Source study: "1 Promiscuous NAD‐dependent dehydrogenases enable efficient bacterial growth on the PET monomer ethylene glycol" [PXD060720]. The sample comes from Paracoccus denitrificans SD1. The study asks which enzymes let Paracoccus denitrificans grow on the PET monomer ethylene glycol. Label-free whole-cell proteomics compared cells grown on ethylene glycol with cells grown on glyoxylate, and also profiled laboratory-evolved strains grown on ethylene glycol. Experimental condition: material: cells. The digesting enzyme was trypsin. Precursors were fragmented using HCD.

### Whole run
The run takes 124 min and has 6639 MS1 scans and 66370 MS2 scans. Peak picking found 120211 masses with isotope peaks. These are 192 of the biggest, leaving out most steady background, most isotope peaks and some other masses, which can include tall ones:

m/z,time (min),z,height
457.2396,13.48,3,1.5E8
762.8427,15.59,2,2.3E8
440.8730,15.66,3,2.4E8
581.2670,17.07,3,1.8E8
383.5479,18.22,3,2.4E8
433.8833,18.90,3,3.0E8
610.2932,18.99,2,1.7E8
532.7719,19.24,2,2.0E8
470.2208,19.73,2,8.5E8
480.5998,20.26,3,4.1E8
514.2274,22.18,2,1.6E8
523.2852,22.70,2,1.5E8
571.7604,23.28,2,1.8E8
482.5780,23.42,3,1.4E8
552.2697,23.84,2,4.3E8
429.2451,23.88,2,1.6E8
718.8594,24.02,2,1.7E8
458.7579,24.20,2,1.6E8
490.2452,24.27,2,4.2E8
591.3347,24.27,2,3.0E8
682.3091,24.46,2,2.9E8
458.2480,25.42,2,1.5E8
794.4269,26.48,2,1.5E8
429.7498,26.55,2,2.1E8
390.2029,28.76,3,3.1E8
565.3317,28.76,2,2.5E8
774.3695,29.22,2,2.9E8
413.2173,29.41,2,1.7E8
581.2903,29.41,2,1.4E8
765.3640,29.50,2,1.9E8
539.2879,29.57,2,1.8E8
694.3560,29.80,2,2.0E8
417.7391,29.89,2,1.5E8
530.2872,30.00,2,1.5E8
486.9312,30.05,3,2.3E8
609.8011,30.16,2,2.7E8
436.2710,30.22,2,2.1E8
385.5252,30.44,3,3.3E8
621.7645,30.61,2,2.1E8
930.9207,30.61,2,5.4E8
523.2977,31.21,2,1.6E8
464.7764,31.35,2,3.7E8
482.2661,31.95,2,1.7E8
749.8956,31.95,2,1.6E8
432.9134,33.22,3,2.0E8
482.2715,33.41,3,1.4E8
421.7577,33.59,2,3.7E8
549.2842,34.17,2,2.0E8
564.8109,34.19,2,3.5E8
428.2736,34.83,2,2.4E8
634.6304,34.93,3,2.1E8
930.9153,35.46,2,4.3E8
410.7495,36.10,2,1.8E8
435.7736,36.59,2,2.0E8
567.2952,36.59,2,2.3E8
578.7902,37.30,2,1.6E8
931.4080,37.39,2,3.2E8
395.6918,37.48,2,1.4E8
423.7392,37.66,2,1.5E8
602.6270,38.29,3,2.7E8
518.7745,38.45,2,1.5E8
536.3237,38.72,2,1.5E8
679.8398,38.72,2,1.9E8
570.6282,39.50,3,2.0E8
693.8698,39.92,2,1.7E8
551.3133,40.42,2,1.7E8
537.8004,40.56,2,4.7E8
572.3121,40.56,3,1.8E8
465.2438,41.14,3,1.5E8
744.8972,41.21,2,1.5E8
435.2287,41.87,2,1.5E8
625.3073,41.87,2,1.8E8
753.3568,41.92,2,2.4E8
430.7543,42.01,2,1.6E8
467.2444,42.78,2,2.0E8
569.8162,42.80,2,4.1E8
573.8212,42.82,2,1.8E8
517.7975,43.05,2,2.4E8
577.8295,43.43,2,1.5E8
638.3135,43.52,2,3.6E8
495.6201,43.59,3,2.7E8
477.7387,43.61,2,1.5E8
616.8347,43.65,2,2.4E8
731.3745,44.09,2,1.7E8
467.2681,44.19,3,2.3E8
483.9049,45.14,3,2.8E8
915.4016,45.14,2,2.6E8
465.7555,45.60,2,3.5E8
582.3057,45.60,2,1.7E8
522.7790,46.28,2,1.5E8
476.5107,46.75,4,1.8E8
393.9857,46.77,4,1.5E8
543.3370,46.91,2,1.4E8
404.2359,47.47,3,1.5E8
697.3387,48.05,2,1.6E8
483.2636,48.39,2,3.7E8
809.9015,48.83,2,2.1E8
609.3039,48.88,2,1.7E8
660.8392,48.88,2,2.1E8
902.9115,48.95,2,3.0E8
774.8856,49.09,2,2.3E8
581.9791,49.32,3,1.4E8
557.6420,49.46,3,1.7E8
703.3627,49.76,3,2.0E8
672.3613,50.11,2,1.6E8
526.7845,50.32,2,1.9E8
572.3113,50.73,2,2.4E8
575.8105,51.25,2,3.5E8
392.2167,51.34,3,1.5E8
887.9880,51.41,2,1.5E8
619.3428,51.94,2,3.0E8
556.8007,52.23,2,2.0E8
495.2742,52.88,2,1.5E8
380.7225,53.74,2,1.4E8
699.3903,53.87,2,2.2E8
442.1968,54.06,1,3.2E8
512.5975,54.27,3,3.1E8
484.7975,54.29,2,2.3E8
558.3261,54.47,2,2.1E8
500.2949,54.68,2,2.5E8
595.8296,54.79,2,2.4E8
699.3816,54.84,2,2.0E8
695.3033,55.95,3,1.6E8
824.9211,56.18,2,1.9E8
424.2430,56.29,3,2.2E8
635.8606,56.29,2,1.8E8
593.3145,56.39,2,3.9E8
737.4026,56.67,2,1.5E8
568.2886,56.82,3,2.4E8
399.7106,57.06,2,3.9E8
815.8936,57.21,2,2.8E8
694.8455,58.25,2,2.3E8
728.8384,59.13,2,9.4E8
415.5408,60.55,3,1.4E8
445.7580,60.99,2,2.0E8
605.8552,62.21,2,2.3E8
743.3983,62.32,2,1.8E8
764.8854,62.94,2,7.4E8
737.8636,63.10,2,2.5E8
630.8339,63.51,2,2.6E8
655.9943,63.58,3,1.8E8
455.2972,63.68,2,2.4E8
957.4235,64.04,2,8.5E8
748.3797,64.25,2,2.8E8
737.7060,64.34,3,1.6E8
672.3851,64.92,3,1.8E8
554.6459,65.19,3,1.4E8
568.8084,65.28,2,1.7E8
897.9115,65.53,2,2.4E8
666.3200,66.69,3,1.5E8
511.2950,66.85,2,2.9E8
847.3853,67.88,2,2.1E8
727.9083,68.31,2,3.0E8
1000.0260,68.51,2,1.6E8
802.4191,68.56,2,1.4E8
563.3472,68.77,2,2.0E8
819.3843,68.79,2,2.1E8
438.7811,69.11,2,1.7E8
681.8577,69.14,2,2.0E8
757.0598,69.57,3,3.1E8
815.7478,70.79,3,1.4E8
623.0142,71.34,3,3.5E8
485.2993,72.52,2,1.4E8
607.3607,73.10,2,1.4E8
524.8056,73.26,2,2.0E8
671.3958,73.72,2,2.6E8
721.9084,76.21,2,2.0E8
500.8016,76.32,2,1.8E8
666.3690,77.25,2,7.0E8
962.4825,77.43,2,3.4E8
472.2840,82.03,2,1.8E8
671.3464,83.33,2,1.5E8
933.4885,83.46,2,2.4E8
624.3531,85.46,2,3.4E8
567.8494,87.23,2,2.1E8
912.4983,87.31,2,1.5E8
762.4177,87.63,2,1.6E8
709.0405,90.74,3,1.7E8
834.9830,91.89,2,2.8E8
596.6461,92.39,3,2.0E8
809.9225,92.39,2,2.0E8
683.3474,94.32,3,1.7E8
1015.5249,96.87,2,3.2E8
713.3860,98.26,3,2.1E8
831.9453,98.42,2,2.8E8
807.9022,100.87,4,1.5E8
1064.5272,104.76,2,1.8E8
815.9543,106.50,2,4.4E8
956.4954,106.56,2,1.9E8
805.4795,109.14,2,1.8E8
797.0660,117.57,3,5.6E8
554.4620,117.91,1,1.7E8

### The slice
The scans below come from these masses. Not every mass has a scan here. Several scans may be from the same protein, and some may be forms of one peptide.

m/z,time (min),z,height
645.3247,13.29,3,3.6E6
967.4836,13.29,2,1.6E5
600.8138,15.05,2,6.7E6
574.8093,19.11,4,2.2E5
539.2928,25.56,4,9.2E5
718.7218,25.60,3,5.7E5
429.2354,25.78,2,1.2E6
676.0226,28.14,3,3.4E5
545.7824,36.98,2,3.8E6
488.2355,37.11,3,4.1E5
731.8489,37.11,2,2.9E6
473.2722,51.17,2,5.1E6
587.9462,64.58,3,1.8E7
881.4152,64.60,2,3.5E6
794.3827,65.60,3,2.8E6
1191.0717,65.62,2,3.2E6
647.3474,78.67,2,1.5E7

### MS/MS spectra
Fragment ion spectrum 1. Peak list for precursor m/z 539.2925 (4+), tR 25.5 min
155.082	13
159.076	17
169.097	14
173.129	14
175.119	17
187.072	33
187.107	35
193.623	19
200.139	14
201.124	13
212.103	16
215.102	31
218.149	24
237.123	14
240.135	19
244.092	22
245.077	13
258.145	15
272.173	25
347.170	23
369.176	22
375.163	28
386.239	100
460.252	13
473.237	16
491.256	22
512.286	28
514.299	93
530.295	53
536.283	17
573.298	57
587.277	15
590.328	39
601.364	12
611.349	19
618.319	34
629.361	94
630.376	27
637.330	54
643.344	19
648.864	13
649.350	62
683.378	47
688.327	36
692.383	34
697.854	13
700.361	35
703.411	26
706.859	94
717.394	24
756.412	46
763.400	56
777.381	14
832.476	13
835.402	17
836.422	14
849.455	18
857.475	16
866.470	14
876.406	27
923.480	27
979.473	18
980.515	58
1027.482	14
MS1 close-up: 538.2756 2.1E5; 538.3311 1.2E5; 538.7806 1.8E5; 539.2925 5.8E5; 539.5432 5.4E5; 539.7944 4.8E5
ID: KAVSGSVIDSRPVSAGEGAPAAK
Estimated confidence: 0.99
Labelled peaks: 159.076 is SA internal, 169.097 is AP internal, 187.072 is GE internal, 187.107 is VS internal, 193.623 is b4++, 200.139 is b2, 201.124 is y2-NH3, 218.149 is y2, 240.135 is APA internal, 244.092 is GEG internal, 258.145 is AVS internal, 386.239 is b4, 512.286 is b6-H2O, 514.299 is y6, 530.295 is b6, 590.328 is b12-H2O++, 601.364 is a7, 611.349 is b7-H2O, 629.361 is b7, 643.344 is y7, 648.864 is b13++, 649.350 is y14++, 683.378 is b14-H2O++, 692.383 is b14++, 697.854 is y15-H2O++, 700.361 is y8, 706.859 is y15++, 756.412 is b16++, 763.400 is y16++, 857.475 is b9

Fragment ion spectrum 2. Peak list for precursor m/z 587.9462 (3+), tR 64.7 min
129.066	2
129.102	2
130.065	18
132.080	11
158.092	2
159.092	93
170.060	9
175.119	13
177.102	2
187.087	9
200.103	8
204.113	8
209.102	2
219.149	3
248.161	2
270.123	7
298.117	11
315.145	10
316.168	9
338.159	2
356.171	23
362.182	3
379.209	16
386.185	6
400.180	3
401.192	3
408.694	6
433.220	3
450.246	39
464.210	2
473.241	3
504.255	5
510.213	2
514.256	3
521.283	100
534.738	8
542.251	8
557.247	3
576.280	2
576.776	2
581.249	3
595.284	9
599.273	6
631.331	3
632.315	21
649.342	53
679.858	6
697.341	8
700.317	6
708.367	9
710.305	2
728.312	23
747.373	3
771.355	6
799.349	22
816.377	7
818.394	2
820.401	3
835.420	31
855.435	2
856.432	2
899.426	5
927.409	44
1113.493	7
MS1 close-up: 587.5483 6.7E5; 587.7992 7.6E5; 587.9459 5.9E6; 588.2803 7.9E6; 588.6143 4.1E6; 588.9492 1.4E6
ID: FAHWGEAQWQAAGFR
Estimated confidence: 0.99
Labelled peaks: 129.066 is AG internal, 158.092 is y1-NH3, 159.092 is immonium W, 175.119 is y1, 200.103 is AQ internal, 209.102 is AH internal, 315.145 is QW internal, 338.159 is b3-H2O, 356.171 is b3, 362.182 is y3-NH3, 379.209 is y3, 386.185 is AQW internal, 400.180 is b7++, 433.220 is y4-NH3, 450.246 is y4, 464.210 is b8++, 504.255 is y5-NH3, 510.213 is HWGE internal, 514.256 is a4, 521.283 is y5, 542.251 is b4, 557.247 is b9++, 599.273 is b5, 632.315 is y6-NH3, 649.342 is y6, 700.317 is a6, 710.305 is b6-H2O, 728.312 is b6, 771.355 is a7, 799.349 is b7, 818.394 is y7-NH3, 835.420 is y7, 927.409 is b8, 1113.493 is b9

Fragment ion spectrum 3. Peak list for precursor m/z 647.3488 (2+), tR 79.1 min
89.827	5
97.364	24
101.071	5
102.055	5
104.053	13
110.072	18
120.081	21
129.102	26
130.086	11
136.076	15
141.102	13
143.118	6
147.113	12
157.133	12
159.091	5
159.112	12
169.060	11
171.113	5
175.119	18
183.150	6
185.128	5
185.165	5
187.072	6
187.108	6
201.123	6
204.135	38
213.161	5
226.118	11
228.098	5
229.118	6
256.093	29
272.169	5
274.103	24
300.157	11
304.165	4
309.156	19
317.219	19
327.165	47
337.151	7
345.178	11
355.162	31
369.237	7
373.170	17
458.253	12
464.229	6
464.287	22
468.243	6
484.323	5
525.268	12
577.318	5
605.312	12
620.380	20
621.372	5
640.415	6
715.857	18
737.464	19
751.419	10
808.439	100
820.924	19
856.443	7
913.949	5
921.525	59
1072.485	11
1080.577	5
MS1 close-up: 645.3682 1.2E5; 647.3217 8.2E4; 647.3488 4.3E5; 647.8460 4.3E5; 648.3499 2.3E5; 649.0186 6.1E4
ID: EGSVLGMGVFIGK
Estimated confidence: 0.99
Labelled peaks: 102.055 is a1, 104.053 is immonium M, 120.081 is immonium F, 129.102 is y1-H2O, 130.086 is y1-NH3, 143.118 is LG-CO internal, 147.113 is y1, 169.060 is b2-H2O, 171.113 is LG internal, 185.165 is VL-CO internal, 187.072 is b2, 187.108 is y2-NH3, 204.135 is y2, 213.161 is VL internal, 256.093 is b3-H2O, 274.103 is b3, 304.165 is GVF internal, 317.219 is y3, 345.178 is a4, 355.162 is b4-H2O, 373.170 is b4, 464.287 is y4, 468.243 is b5-H2O, 525.268 is b6-H2O, 620.380 is y6, 751.419 is y7, 808.439 is y8, 921.525 is y9

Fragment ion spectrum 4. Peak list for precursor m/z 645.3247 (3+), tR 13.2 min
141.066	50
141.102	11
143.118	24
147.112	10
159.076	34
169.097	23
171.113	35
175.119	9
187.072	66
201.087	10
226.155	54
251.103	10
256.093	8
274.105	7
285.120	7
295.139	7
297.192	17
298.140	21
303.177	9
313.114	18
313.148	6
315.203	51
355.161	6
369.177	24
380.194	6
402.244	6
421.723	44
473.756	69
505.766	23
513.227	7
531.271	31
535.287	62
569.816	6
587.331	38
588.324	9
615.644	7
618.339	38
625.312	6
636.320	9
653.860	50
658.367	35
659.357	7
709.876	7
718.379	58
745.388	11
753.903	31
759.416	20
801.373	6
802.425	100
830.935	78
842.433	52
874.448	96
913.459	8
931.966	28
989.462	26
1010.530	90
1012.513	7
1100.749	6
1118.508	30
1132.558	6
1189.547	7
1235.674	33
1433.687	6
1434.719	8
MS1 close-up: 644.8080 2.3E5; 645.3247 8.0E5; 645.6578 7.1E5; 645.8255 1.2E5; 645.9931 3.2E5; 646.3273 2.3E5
ID: ADSGPAEAPKPAPSQSQPAK
Estimated confidence: 0.99
Labelled peaks: 141.102 is PA-CO internal, 147.112 is y1, 159.076 is a2, 169.097 is PA internal, 187.072 is b2, 201.087 is AE internal, 226.155 is PK internal, 256.093 is b3-H2O, 274.105 is b3, 295.139 is PSQ-H2O internal, 297.192 is y3-H2O, 298.140 is PAE internal, 313.114 is b4-H2O, 313.148 is PSQ internal, 315.203 is y3, 355.161 is GPAE internal, 369.177 is PAEA internal, 421.723 is y8++, 505.766 is y10++, 569.816 is y11++, 618.339 is y12++, 653.860 is y13++, 709.876 is y14-NH3++, 718.379 is y14++, 745.388 is y7, 753.903 is y15++, 801.373 is b17-H2O++, 802.425 is y16++, 830.935 is y17++, 842.433 is y8, 874.448 is y18++, 913.459 is y9, 931.966 is y19++, 1010.530 is y10, 1235.674 is y12

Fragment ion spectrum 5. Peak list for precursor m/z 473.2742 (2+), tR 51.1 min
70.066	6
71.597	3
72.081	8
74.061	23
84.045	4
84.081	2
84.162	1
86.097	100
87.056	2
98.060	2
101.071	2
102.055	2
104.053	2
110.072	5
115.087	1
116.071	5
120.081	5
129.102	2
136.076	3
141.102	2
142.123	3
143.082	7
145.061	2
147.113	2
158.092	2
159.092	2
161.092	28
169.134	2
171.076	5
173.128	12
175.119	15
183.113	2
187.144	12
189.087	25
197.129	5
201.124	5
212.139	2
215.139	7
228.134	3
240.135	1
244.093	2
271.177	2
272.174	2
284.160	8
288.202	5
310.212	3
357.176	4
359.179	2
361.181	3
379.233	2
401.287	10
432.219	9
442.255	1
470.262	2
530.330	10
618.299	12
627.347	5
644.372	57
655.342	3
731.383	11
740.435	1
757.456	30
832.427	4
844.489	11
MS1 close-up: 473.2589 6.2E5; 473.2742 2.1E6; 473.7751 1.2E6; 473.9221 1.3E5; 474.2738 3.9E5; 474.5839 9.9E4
ID: TSINELLR
Estimated confidence: 0.90
Labelled peaks: 74.061 is a1, 84.045 is immonium E-H2O, 86.097 is immonium L/I, 87.056 is immonium N, 102.055 is immonium E, 158.092 is y1-NH3, 161.092 is a2, 171.076 is b2-H2O, 173.128 is SI-CO internal, 175.119 is y1, 183.113 is SI-H2O internal, 189.087 is b2, 201.124 is SI internal, 228.134 is IN internal, 244.093 is NE internal, 271.177 is y2-NH3, 284.160 is b3-H2O, 288.202 is y2, 357.176 is INE internal, 379.233 is y6++, 401.287 is y3, 470.262 is INEL internal, 530.330 is y4, 627.347 is y5-NH3, 644.372 is y5, 740.435 is y6-NH3, 757.456 is y6, 844.489 is y7

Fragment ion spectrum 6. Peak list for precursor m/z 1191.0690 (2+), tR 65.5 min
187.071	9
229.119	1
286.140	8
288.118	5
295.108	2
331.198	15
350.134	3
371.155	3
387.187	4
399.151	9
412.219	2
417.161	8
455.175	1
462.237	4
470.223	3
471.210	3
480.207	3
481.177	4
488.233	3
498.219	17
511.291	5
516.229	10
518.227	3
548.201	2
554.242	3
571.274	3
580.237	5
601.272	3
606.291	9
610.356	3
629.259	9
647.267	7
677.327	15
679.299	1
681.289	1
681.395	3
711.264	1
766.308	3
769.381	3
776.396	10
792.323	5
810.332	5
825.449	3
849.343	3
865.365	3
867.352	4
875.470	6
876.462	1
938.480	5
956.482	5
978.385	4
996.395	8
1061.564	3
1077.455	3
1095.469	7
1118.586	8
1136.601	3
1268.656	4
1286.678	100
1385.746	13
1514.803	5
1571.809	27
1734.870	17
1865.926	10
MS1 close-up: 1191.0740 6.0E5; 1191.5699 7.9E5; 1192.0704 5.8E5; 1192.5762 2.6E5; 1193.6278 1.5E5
ID: ETGEVMYGEVPAGSVVVAGSMPSK
Estimated confidence: 0.99
Labelled peaks: 187.071 is GE internal, 229.119 is EV internal, 286.140 is GEV internal, 288.118 is b3, 331.198 is y3, 350.134 is YGE internal, 387.187 is TGEV internal, 399.151 is b4-H2O, 412.219 is PAGSV internal, 417.161 is b4, 462.237 is y4, 481.177 is MYGE internal, 488.233 is a5, 498.219 is b5-H2O, 516.229 is b5, 606.291 is y6, 629.259 is b6-H2O, 647.267 is b6, 677.327 is y7, 776.396 is y8, 792.323 is b7-H2O, 810.332 is b7, 849.343 is b8-H2O, 867.352 is b8, 875.470 is y9, 978.385 is b9-H2O, 996.395 is b9, 1061.564 is y11, 1077.455 is b10-H2O, 1095.469 is b10, 1118.586 is y12, 1268.656 is y14-H2O, 1286.678 is y14, 1385.746 is y15, 1571.809 is y17, 1734.870 is y18, 1865.926 is y19

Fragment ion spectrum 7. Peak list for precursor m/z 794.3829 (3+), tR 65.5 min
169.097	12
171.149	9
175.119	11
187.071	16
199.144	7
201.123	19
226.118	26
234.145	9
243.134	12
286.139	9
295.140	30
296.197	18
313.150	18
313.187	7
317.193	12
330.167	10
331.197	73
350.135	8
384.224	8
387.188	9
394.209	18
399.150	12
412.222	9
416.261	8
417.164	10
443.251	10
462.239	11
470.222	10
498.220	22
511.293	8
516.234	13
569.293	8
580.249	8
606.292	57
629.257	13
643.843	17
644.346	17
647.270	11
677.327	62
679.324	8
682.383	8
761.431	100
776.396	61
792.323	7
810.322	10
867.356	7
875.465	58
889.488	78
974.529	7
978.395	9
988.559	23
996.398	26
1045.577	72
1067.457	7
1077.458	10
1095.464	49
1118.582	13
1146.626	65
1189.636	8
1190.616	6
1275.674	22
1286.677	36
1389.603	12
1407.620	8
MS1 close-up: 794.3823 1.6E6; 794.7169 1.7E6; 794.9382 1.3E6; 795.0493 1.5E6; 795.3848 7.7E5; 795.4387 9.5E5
The same neutral mass as scan 6, in a different charge state and at about the same time. Shared peaks include that scan's y3, y4, y6, y7, y8, y9, y12 and y14.
ID: ETGEVMYGEVPAGSVVVAGSMPSK
Estimated confidence: 0.99
Labelled peaks: 169.097 is PA internal, 171.149 is VV-CO internal, 187.071 is GE internal, 199.144 is VV internal, 226.118 is PAG internal, 234.145 is y2, 286.139 is GEV internal, 295.140 is y6-NH3++, 313.150 is PAGS internal, 313.187 is y3-H2O, 330.167 is y7-H2O++, 331.197 is y3, 350.135 is YGE internal, 387.188 is TGEV internal, 399.150 is b4-H2O, 412.222 is PAGSV internal, 417.164 is b4, 462.239 is y4, 498.220 is b5-H2O, 516.234 is b5, 606.292 is y6, 629.257 is b6-H2O, 643.843 is y14++, 644.346 is y14++ isotope, 647.270 is b6, 677.327 is y7, 776.396 is y8, 792.323 is b7-H2O, 867.356 is b8, 875.465 is y9, 974.529 is y10, 978.395 is b9-H2O, 996.398 is b9, 1077.458 is b10-H2O, 1095.464 is b10, 1118.582 is y12, 1189.636 is y13, 1286.677 is y14, 1389.603 is b14-H2O, 1407.620 is b14

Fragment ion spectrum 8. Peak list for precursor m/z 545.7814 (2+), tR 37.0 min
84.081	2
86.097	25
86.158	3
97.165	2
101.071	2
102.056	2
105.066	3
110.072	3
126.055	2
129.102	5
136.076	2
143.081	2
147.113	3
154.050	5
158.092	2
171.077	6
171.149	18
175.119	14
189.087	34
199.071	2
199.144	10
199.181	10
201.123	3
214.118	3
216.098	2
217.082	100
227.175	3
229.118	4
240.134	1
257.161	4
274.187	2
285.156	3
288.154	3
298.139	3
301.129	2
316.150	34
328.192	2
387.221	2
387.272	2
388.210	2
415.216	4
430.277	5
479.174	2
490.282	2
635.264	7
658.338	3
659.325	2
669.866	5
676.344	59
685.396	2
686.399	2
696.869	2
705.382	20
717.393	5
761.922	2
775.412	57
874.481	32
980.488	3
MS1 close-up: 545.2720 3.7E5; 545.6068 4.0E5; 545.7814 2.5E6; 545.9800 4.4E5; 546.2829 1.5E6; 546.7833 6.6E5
ID: SEVVEGCIVR
Estimated confidence: 0.90
Labelled peaks: 86.097 is immonium L/I, 102.056 is immonium E, 158.092 is y1-NH3, 171.149 is VV-CO internal, 175.119 is y1, 189.087 is a2, 199.071 is b2-H2O, 199.144 is VV internal, 201.123 is EV-CO internal, 217.082 is b2, 229.118 is EV internal, 257.161 is y2-NH3, 274.187 is y2, 288.154 is a3, 298.139 is b3-H2O, 316.150 is b3, 387.221 is a4, 387.272 is y3, 388.210 is y7++, 415.216 is b4, 490.282 is y4, 658.338 is y6-H2O, 676.344 is y6, 775.412 is y7, 874.481 is y8

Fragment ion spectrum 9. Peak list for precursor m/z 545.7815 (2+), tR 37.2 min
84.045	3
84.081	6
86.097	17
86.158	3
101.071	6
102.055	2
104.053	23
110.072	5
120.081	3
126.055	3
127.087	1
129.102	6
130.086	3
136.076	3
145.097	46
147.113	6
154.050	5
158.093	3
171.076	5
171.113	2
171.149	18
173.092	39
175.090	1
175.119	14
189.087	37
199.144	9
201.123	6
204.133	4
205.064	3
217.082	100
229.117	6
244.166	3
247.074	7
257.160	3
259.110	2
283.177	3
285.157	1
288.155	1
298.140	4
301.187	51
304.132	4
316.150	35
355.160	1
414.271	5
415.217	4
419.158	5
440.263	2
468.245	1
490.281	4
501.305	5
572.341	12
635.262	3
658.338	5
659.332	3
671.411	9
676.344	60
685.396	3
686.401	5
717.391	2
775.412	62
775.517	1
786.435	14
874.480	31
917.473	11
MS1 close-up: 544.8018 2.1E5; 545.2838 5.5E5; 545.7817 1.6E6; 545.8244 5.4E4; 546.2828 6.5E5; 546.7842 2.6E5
Same precursor as scan 8 and at about the same time. Shared peaks include that scan's b2, b3, b4, y1, y4, y6, y7 and y8.
ID: SEVVEGCIVR
Estimated confidence: 0.90
Labelled peaks: 84.045 is immonium E-H2O, 86.097 is immonium L/I, 102.055 is immonium E, 158.093 is y1-NH3, 171.149 is VV-CO internal, 175.119 is y1, 189.087 is a2, 199.144 is VV internal, 201.123 is EV-CO internal, 217.082 is b2, 229.117 is EV internal, 257.160 is y2-NH3, 288.155 is a3, 298.140 is b3-H2O, 316.150 is b3, 415.217 is b4, 490.281 is y4, 658.338 is y6-H2O, 676.344 is y6, 775.412 is y7, 874.480 is y8
Probable second peptide in the scan: TAMDVASLPGK, 2+, precursor 545.28. Ions: 147.113 is y1, 173.092 is b2, 204.133 is y2, 301.187 is y3, 304.132 is b3, 414.271 is y4, 419.158 is b4, 501.305 is y5, 572.341 is y6, 671.411 is y7, 786.435 is y8, 917.473 is y9

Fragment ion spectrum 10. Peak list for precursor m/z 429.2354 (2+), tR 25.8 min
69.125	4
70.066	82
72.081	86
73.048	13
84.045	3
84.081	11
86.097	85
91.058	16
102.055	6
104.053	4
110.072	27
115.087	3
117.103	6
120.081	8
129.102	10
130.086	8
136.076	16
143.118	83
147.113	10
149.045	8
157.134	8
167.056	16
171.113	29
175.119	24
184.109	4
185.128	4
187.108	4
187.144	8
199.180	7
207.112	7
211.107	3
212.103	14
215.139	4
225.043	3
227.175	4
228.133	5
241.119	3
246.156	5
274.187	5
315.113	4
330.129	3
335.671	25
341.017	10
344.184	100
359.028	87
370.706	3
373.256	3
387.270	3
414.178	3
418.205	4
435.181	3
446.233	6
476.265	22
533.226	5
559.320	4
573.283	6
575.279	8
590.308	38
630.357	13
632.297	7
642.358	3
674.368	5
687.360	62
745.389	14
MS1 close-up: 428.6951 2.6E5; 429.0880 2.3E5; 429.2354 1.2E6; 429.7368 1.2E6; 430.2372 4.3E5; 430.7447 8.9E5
ID: AVPNCVVR
Estimated confidence: 0.90
Labelled peaks: 70.066 is immonium P, 72.081 is immonium V, 143.118 is a2, 171.113 is b2, 175.119 is y1, 184.109 is PN-CO internal, 212.103 is PN internal, 274.187 is y2, 315.113 is PNC internal, 335.671 is y6-NH3++, 344.184 is y6++, 373.256 is y3, 414.178 is VPNC internal, 476.265 is y4, 573.283 is y5-NH3, 590.308 is y5, 687.360 is y6

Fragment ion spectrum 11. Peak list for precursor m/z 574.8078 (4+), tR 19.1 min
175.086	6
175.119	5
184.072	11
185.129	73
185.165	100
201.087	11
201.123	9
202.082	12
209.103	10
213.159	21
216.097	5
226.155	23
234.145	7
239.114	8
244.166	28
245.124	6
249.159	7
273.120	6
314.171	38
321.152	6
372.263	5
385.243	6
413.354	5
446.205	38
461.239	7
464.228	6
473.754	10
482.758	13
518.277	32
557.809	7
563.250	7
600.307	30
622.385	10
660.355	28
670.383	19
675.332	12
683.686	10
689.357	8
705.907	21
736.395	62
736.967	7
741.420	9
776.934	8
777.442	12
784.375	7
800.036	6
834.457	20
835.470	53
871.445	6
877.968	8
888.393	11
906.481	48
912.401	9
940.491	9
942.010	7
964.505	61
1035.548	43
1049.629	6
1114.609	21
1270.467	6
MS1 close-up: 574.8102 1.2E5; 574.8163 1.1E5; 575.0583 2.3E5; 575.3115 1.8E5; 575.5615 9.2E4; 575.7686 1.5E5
ID: LVGSGAGSDAAAPKPASAKPVTESK
Estimated confidence: 0.99
Labelled peaks: 184.072 is GSG-H2O internal, 185.165 is a2, 202.082 is GSG internal, 213.159 is b2, 216.097 is SGA internal, 234.145 is y2, 273.120 is GSGA internal, 464.228 is y4, 557.809 is y11++, 660.355 is y6, 670.383 is y13++, 705.907 is y14++, 741.420 is y15++, 776.934 is y16++, 777.442 is y16++ isotope, 834.457 is y17++, 877.968 is y18++, 906.481 is y19++, 942.010 is y20++, 1114.609 is y11
Probable second peptide in the scan: IAEVSNYKPK, 2+, precursor 574.82. Ions: 185.129 is b2, 244.166 is y2, 314.171 is b3, 372.263 is y3, 736.395 is y6, 835.470 is y7, 964.505 is y8, 1035.548 is y9

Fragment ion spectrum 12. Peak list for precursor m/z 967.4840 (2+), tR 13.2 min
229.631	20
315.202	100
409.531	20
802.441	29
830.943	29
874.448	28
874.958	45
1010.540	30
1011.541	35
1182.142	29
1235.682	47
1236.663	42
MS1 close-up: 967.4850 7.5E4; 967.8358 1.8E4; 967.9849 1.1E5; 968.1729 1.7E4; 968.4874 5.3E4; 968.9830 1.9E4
Same neutral mass as scan 4, at another charge and at about the same time. Shared peaks include scan 4's y3, y10, y12, y16++, y17++ and y18++.
ID: ADSGPAEAPKPAPSQSQPAK
Estimated confidence: 0.90
Labelled peaks: 315.202 is y3, 802.441 is y16++, 830.943 is y17++, 874.448 is y18++, 874.958 is y18++ isotope, 1010.540 is y10, 1011.541 is y10 isotope, 1235.682 is y12

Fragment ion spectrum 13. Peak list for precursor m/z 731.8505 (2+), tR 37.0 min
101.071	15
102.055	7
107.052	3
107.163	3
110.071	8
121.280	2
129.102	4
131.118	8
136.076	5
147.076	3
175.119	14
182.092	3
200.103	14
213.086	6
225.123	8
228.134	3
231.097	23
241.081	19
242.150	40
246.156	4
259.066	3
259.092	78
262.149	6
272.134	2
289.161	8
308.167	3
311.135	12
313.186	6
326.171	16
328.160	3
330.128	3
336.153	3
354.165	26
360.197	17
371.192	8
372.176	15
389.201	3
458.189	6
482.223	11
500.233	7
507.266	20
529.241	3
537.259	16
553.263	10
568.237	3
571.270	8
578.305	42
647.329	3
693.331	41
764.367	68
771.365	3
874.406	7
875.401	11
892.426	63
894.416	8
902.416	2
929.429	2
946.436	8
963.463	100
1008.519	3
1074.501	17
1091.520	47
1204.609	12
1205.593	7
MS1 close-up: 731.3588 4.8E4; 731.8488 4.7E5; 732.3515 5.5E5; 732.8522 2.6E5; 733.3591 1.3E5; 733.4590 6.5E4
ID: EEIQAQADAFANR
Estimated confidence: 0.99
Labelled peaks: 101.071 is immonium Q, 102.055 is a1, 175.119 is y1, 200.103 is QA internal, 231.097 is a2, 241.081 is b2-H2O, 242.150 is IQ internal, 259.092 is b2, 272.134 is y2-NH3, 289.161 is y2, 313.186 is IQA internal, 328.160 is QAQ internal, 354.165 is b3-H2O, 360.197 is y3, 371.192 is EIQ internal, 372.176 is b3, 482.223 is b4-H2O, 500.233 is b4, 507.266 is y4, 537.259 is y10-H2O++, 553.263 is b5-H2O, 571.270 is b5, 578.305 is y5, 693.331 is y6, 764.367 is y7, 875.401 is y8-NH3, 892.426 is y8, 946.436 is y9-NH3, 963.463 is y9, 1074.501 is y10-NH3, 1091.520 is y10, 1204.609 is y11

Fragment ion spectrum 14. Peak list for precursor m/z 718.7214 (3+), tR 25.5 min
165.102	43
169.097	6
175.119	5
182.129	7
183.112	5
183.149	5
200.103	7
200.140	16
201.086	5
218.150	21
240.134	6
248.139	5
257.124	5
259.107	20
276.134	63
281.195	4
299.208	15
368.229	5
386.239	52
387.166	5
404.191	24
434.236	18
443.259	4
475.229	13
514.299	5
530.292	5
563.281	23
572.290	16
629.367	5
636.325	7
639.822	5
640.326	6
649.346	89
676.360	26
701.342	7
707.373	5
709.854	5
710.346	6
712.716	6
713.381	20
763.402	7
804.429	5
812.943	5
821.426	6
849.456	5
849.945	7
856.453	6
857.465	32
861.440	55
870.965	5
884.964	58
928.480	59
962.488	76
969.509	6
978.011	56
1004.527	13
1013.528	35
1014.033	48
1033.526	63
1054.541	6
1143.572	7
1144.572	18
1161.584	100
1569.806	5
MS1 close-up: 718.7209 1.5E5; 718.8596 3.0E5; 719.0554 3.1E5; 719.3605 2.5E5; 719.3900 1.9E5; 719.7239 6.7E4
Same neutral mass as scan 1, at another charge and at about the same time. Shared peaks include scan 1's b4, b6, b7, b9, y2, y6, y14++ and y16++.
ID: KAVSGSVIDSRPVSAGEGAPAAK
Estimated confidence: 0.99
Labelled peaks: 169.097 is AP internal, 182.129 is b2-H2O, 183.112 is b2-NH3, 200.140 is b2, 218.150 is y2, 240.134 is APA internal, 281.195 is b3-H2O, 299.208 is b3, 368.229 is b4-H2O, 386.239 is b4, 443.259 is b5, 514.299 is y6, 530.292 is b6, 629.367 is b7, 649.346 is y14++, 712.716 is p-H2O+++, 763.402 is y16++, 804.429 is y17-NH3++, 812.943 is y17++, 856.453 is y18++, 857.465 is b9, 884.964 is b19++, 928.480 is y20++, 969.509 is y21-NH3++, 978.011 is y21++, 1004.527 is b22++, 1013.528 is y22++, 1014.033 is y22++ isotope, 1054.541 is y12
Probable second peptide in the scan: FQQATGQLESTAR, 2+, precursor 718.86. Ions: 175.119 is y1, 276.134 is b2, 404.191 is b3, 434.236 is y4, 475.229 is b4, 563.281 is y5, 676.360 is y6, 861.440 is y8, 962.488 is y9, 1033.526 is y10, 1161.584 is y11

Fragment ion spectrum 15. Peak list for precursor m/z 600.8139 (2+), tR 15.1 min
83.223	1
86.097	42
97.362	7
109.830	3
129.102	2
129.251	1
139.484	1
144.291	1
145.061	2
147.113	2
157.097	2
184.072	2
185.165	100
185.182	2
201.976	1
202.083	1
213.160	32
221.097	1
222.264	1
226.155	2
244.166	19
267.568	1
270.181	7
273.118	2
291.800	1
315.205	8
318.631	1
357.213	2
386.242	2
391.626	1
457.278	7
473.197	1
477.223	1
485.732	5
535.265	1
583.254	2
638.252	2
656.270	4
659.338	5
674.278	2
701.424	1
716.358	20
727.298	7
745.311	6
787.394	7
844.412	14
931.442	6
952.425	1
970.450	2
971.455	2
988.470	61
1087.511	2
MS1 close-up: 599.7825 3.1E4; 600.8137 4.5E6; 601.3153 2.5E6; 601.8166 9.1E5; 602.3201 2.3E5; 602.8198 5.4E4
ID: LVGSGAGSDAAAPK
Estimated confidence: 0.99
Labelled peaks: 86.097 is immonium L/I, 129.102 is y1-H2O, 145.061 is GS internal, 147.113 is y1, 157.097 is VG internal, 184.072 is GSG-H2O internal, 185.165 is a2, 202.083 is GSG internal, 213.160 is b2, 226.155 is y2-H2O, 244.166 is y2, 270.181 is b3, 273.118 is GSGA internal, 315.205 is y3, 357.213 is b4, 386.242 is y4, 457.278 is y5, 485.732 is y12-H2O++, 535.265 is y13-H2O++, 659.338 is y7, 716.358 is y8, 787.394 is y9, 844.412 is y10, 931.442 is y11, 970.450 is y12-H2O, 971.455 is y12-H2O isotope, 988.470 is y12

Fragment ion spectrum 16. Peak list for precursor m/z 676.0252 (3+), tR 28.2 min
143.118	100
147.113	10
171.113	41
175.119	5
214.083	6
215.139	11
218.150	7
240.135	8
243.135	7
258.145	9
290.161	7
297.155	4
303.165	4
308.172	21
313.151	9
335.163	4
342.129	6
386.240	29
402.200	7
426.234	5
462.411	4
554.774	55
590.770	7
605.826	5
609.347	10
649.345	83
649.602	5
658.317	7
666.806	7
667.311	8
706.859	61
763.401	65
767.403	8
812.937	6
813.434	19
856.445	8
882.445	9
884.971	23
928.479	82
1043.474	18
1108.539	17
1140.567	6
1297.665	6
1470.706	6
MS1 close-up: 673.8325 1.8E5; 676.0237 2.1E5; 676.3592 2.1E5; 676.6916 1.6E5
Compared with scan 1, the neutral mass is about 128.09 Da lighter. Recurring here: that scan's y2, y14++, y15++ and y16++. Moved by the same mass: that scan's b4 to 258.145 (b3 here), b6 to 402.200 (b5 here).
ID: AVSGSVIDSRPVSAGEGAPAAK
Estimated confidence: 0.99
Labelled peaks: 143.118 is a2, 147.113 is y1, 171.113 is b2, 218.150 is y2, 240.135 is b3-H2O, 258.145 is b3, 297.155 is b4-H2O, 386.240 is y4, 402.200 is b5, 605.826 is y13++, 649.345 is y14++, 706.859 is y15++, 763.401 is y16++, 812.937 is y17++, 856.445 is y18++, 884.971 is y19++, 928.479 is y20++

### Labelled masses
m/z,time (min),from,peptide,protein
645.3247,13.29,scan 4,ADSGPAEAPKPAPSQSQPAK,Phage tail protein (A1B3J4)
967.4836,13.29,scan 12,ADSGPAEAPKPAPSQSQPAK,Phage tail protein (A1B3J4)
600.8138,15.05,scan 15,LVGSGAGSDAAAPK,Phage tail protein (A1B3J4)
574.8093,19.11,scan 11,LVGSGAGSDAAAPKPASAKPVTESK,Phage tail protein (A1B3J4)
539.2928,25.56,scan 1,KAVSGSVIDSRPVSAGEGAPAAK,Phage tail protein (A1B3J4)
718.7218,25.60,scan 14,KAVSGSVIDSRPVSAGEGAPAAK,Phage tail protein (A1B3J4)
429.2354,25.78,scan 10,AVPNCVVR,dapD
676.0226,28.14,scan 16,AVSGSVIDSRPVSAGEGAPAAK,Phage tail protein (A1B3J4)
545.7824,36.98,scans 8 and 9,SEVVEGCIVR,dapD
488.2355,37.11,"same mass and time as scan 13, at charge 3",EEIQAQADAFANR,Phage tail protein (A1B3J4)
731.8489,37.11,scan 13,EEIQAQADAFANR,Phage tail protein (A1B3J4)
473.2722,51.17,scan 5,TSINELLR,dapD
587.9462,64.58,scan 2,FAHWGEAQWQAAGFR,dapD
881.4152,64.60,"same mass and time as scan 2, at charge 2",FAHWGEAQWQAAGFR,dapD
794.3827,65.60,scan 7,ETGEVMYGEVPAGSVVVAGSMPSK,dapD
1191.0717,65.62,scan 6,ETGEVMYGEVPAGSVVVAGSMPSK,dapD
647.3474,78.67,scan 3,EGSVLGMGVFIGK,dapD

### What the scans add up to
- Scans 1, 4, 11, 12, 13, 14, 15 and 16: 6 peptides of Phage tail protein (Pden_1996, A1B3J4). These scans cover residues 47-69, 80-104, 125-144 and 213-225 of its 523 residues.
- Scans 2, 3, 5, 6, 7, 8, 9 and 10: 6 peptides of 2,3,4,5-tetrahydropyridine-2,6-dicarboxylate N-succinyltransferase (dapD, A1B507). These scans cover residues 93-115, 191-213, 221-244 and 266-273 of its 274 residues.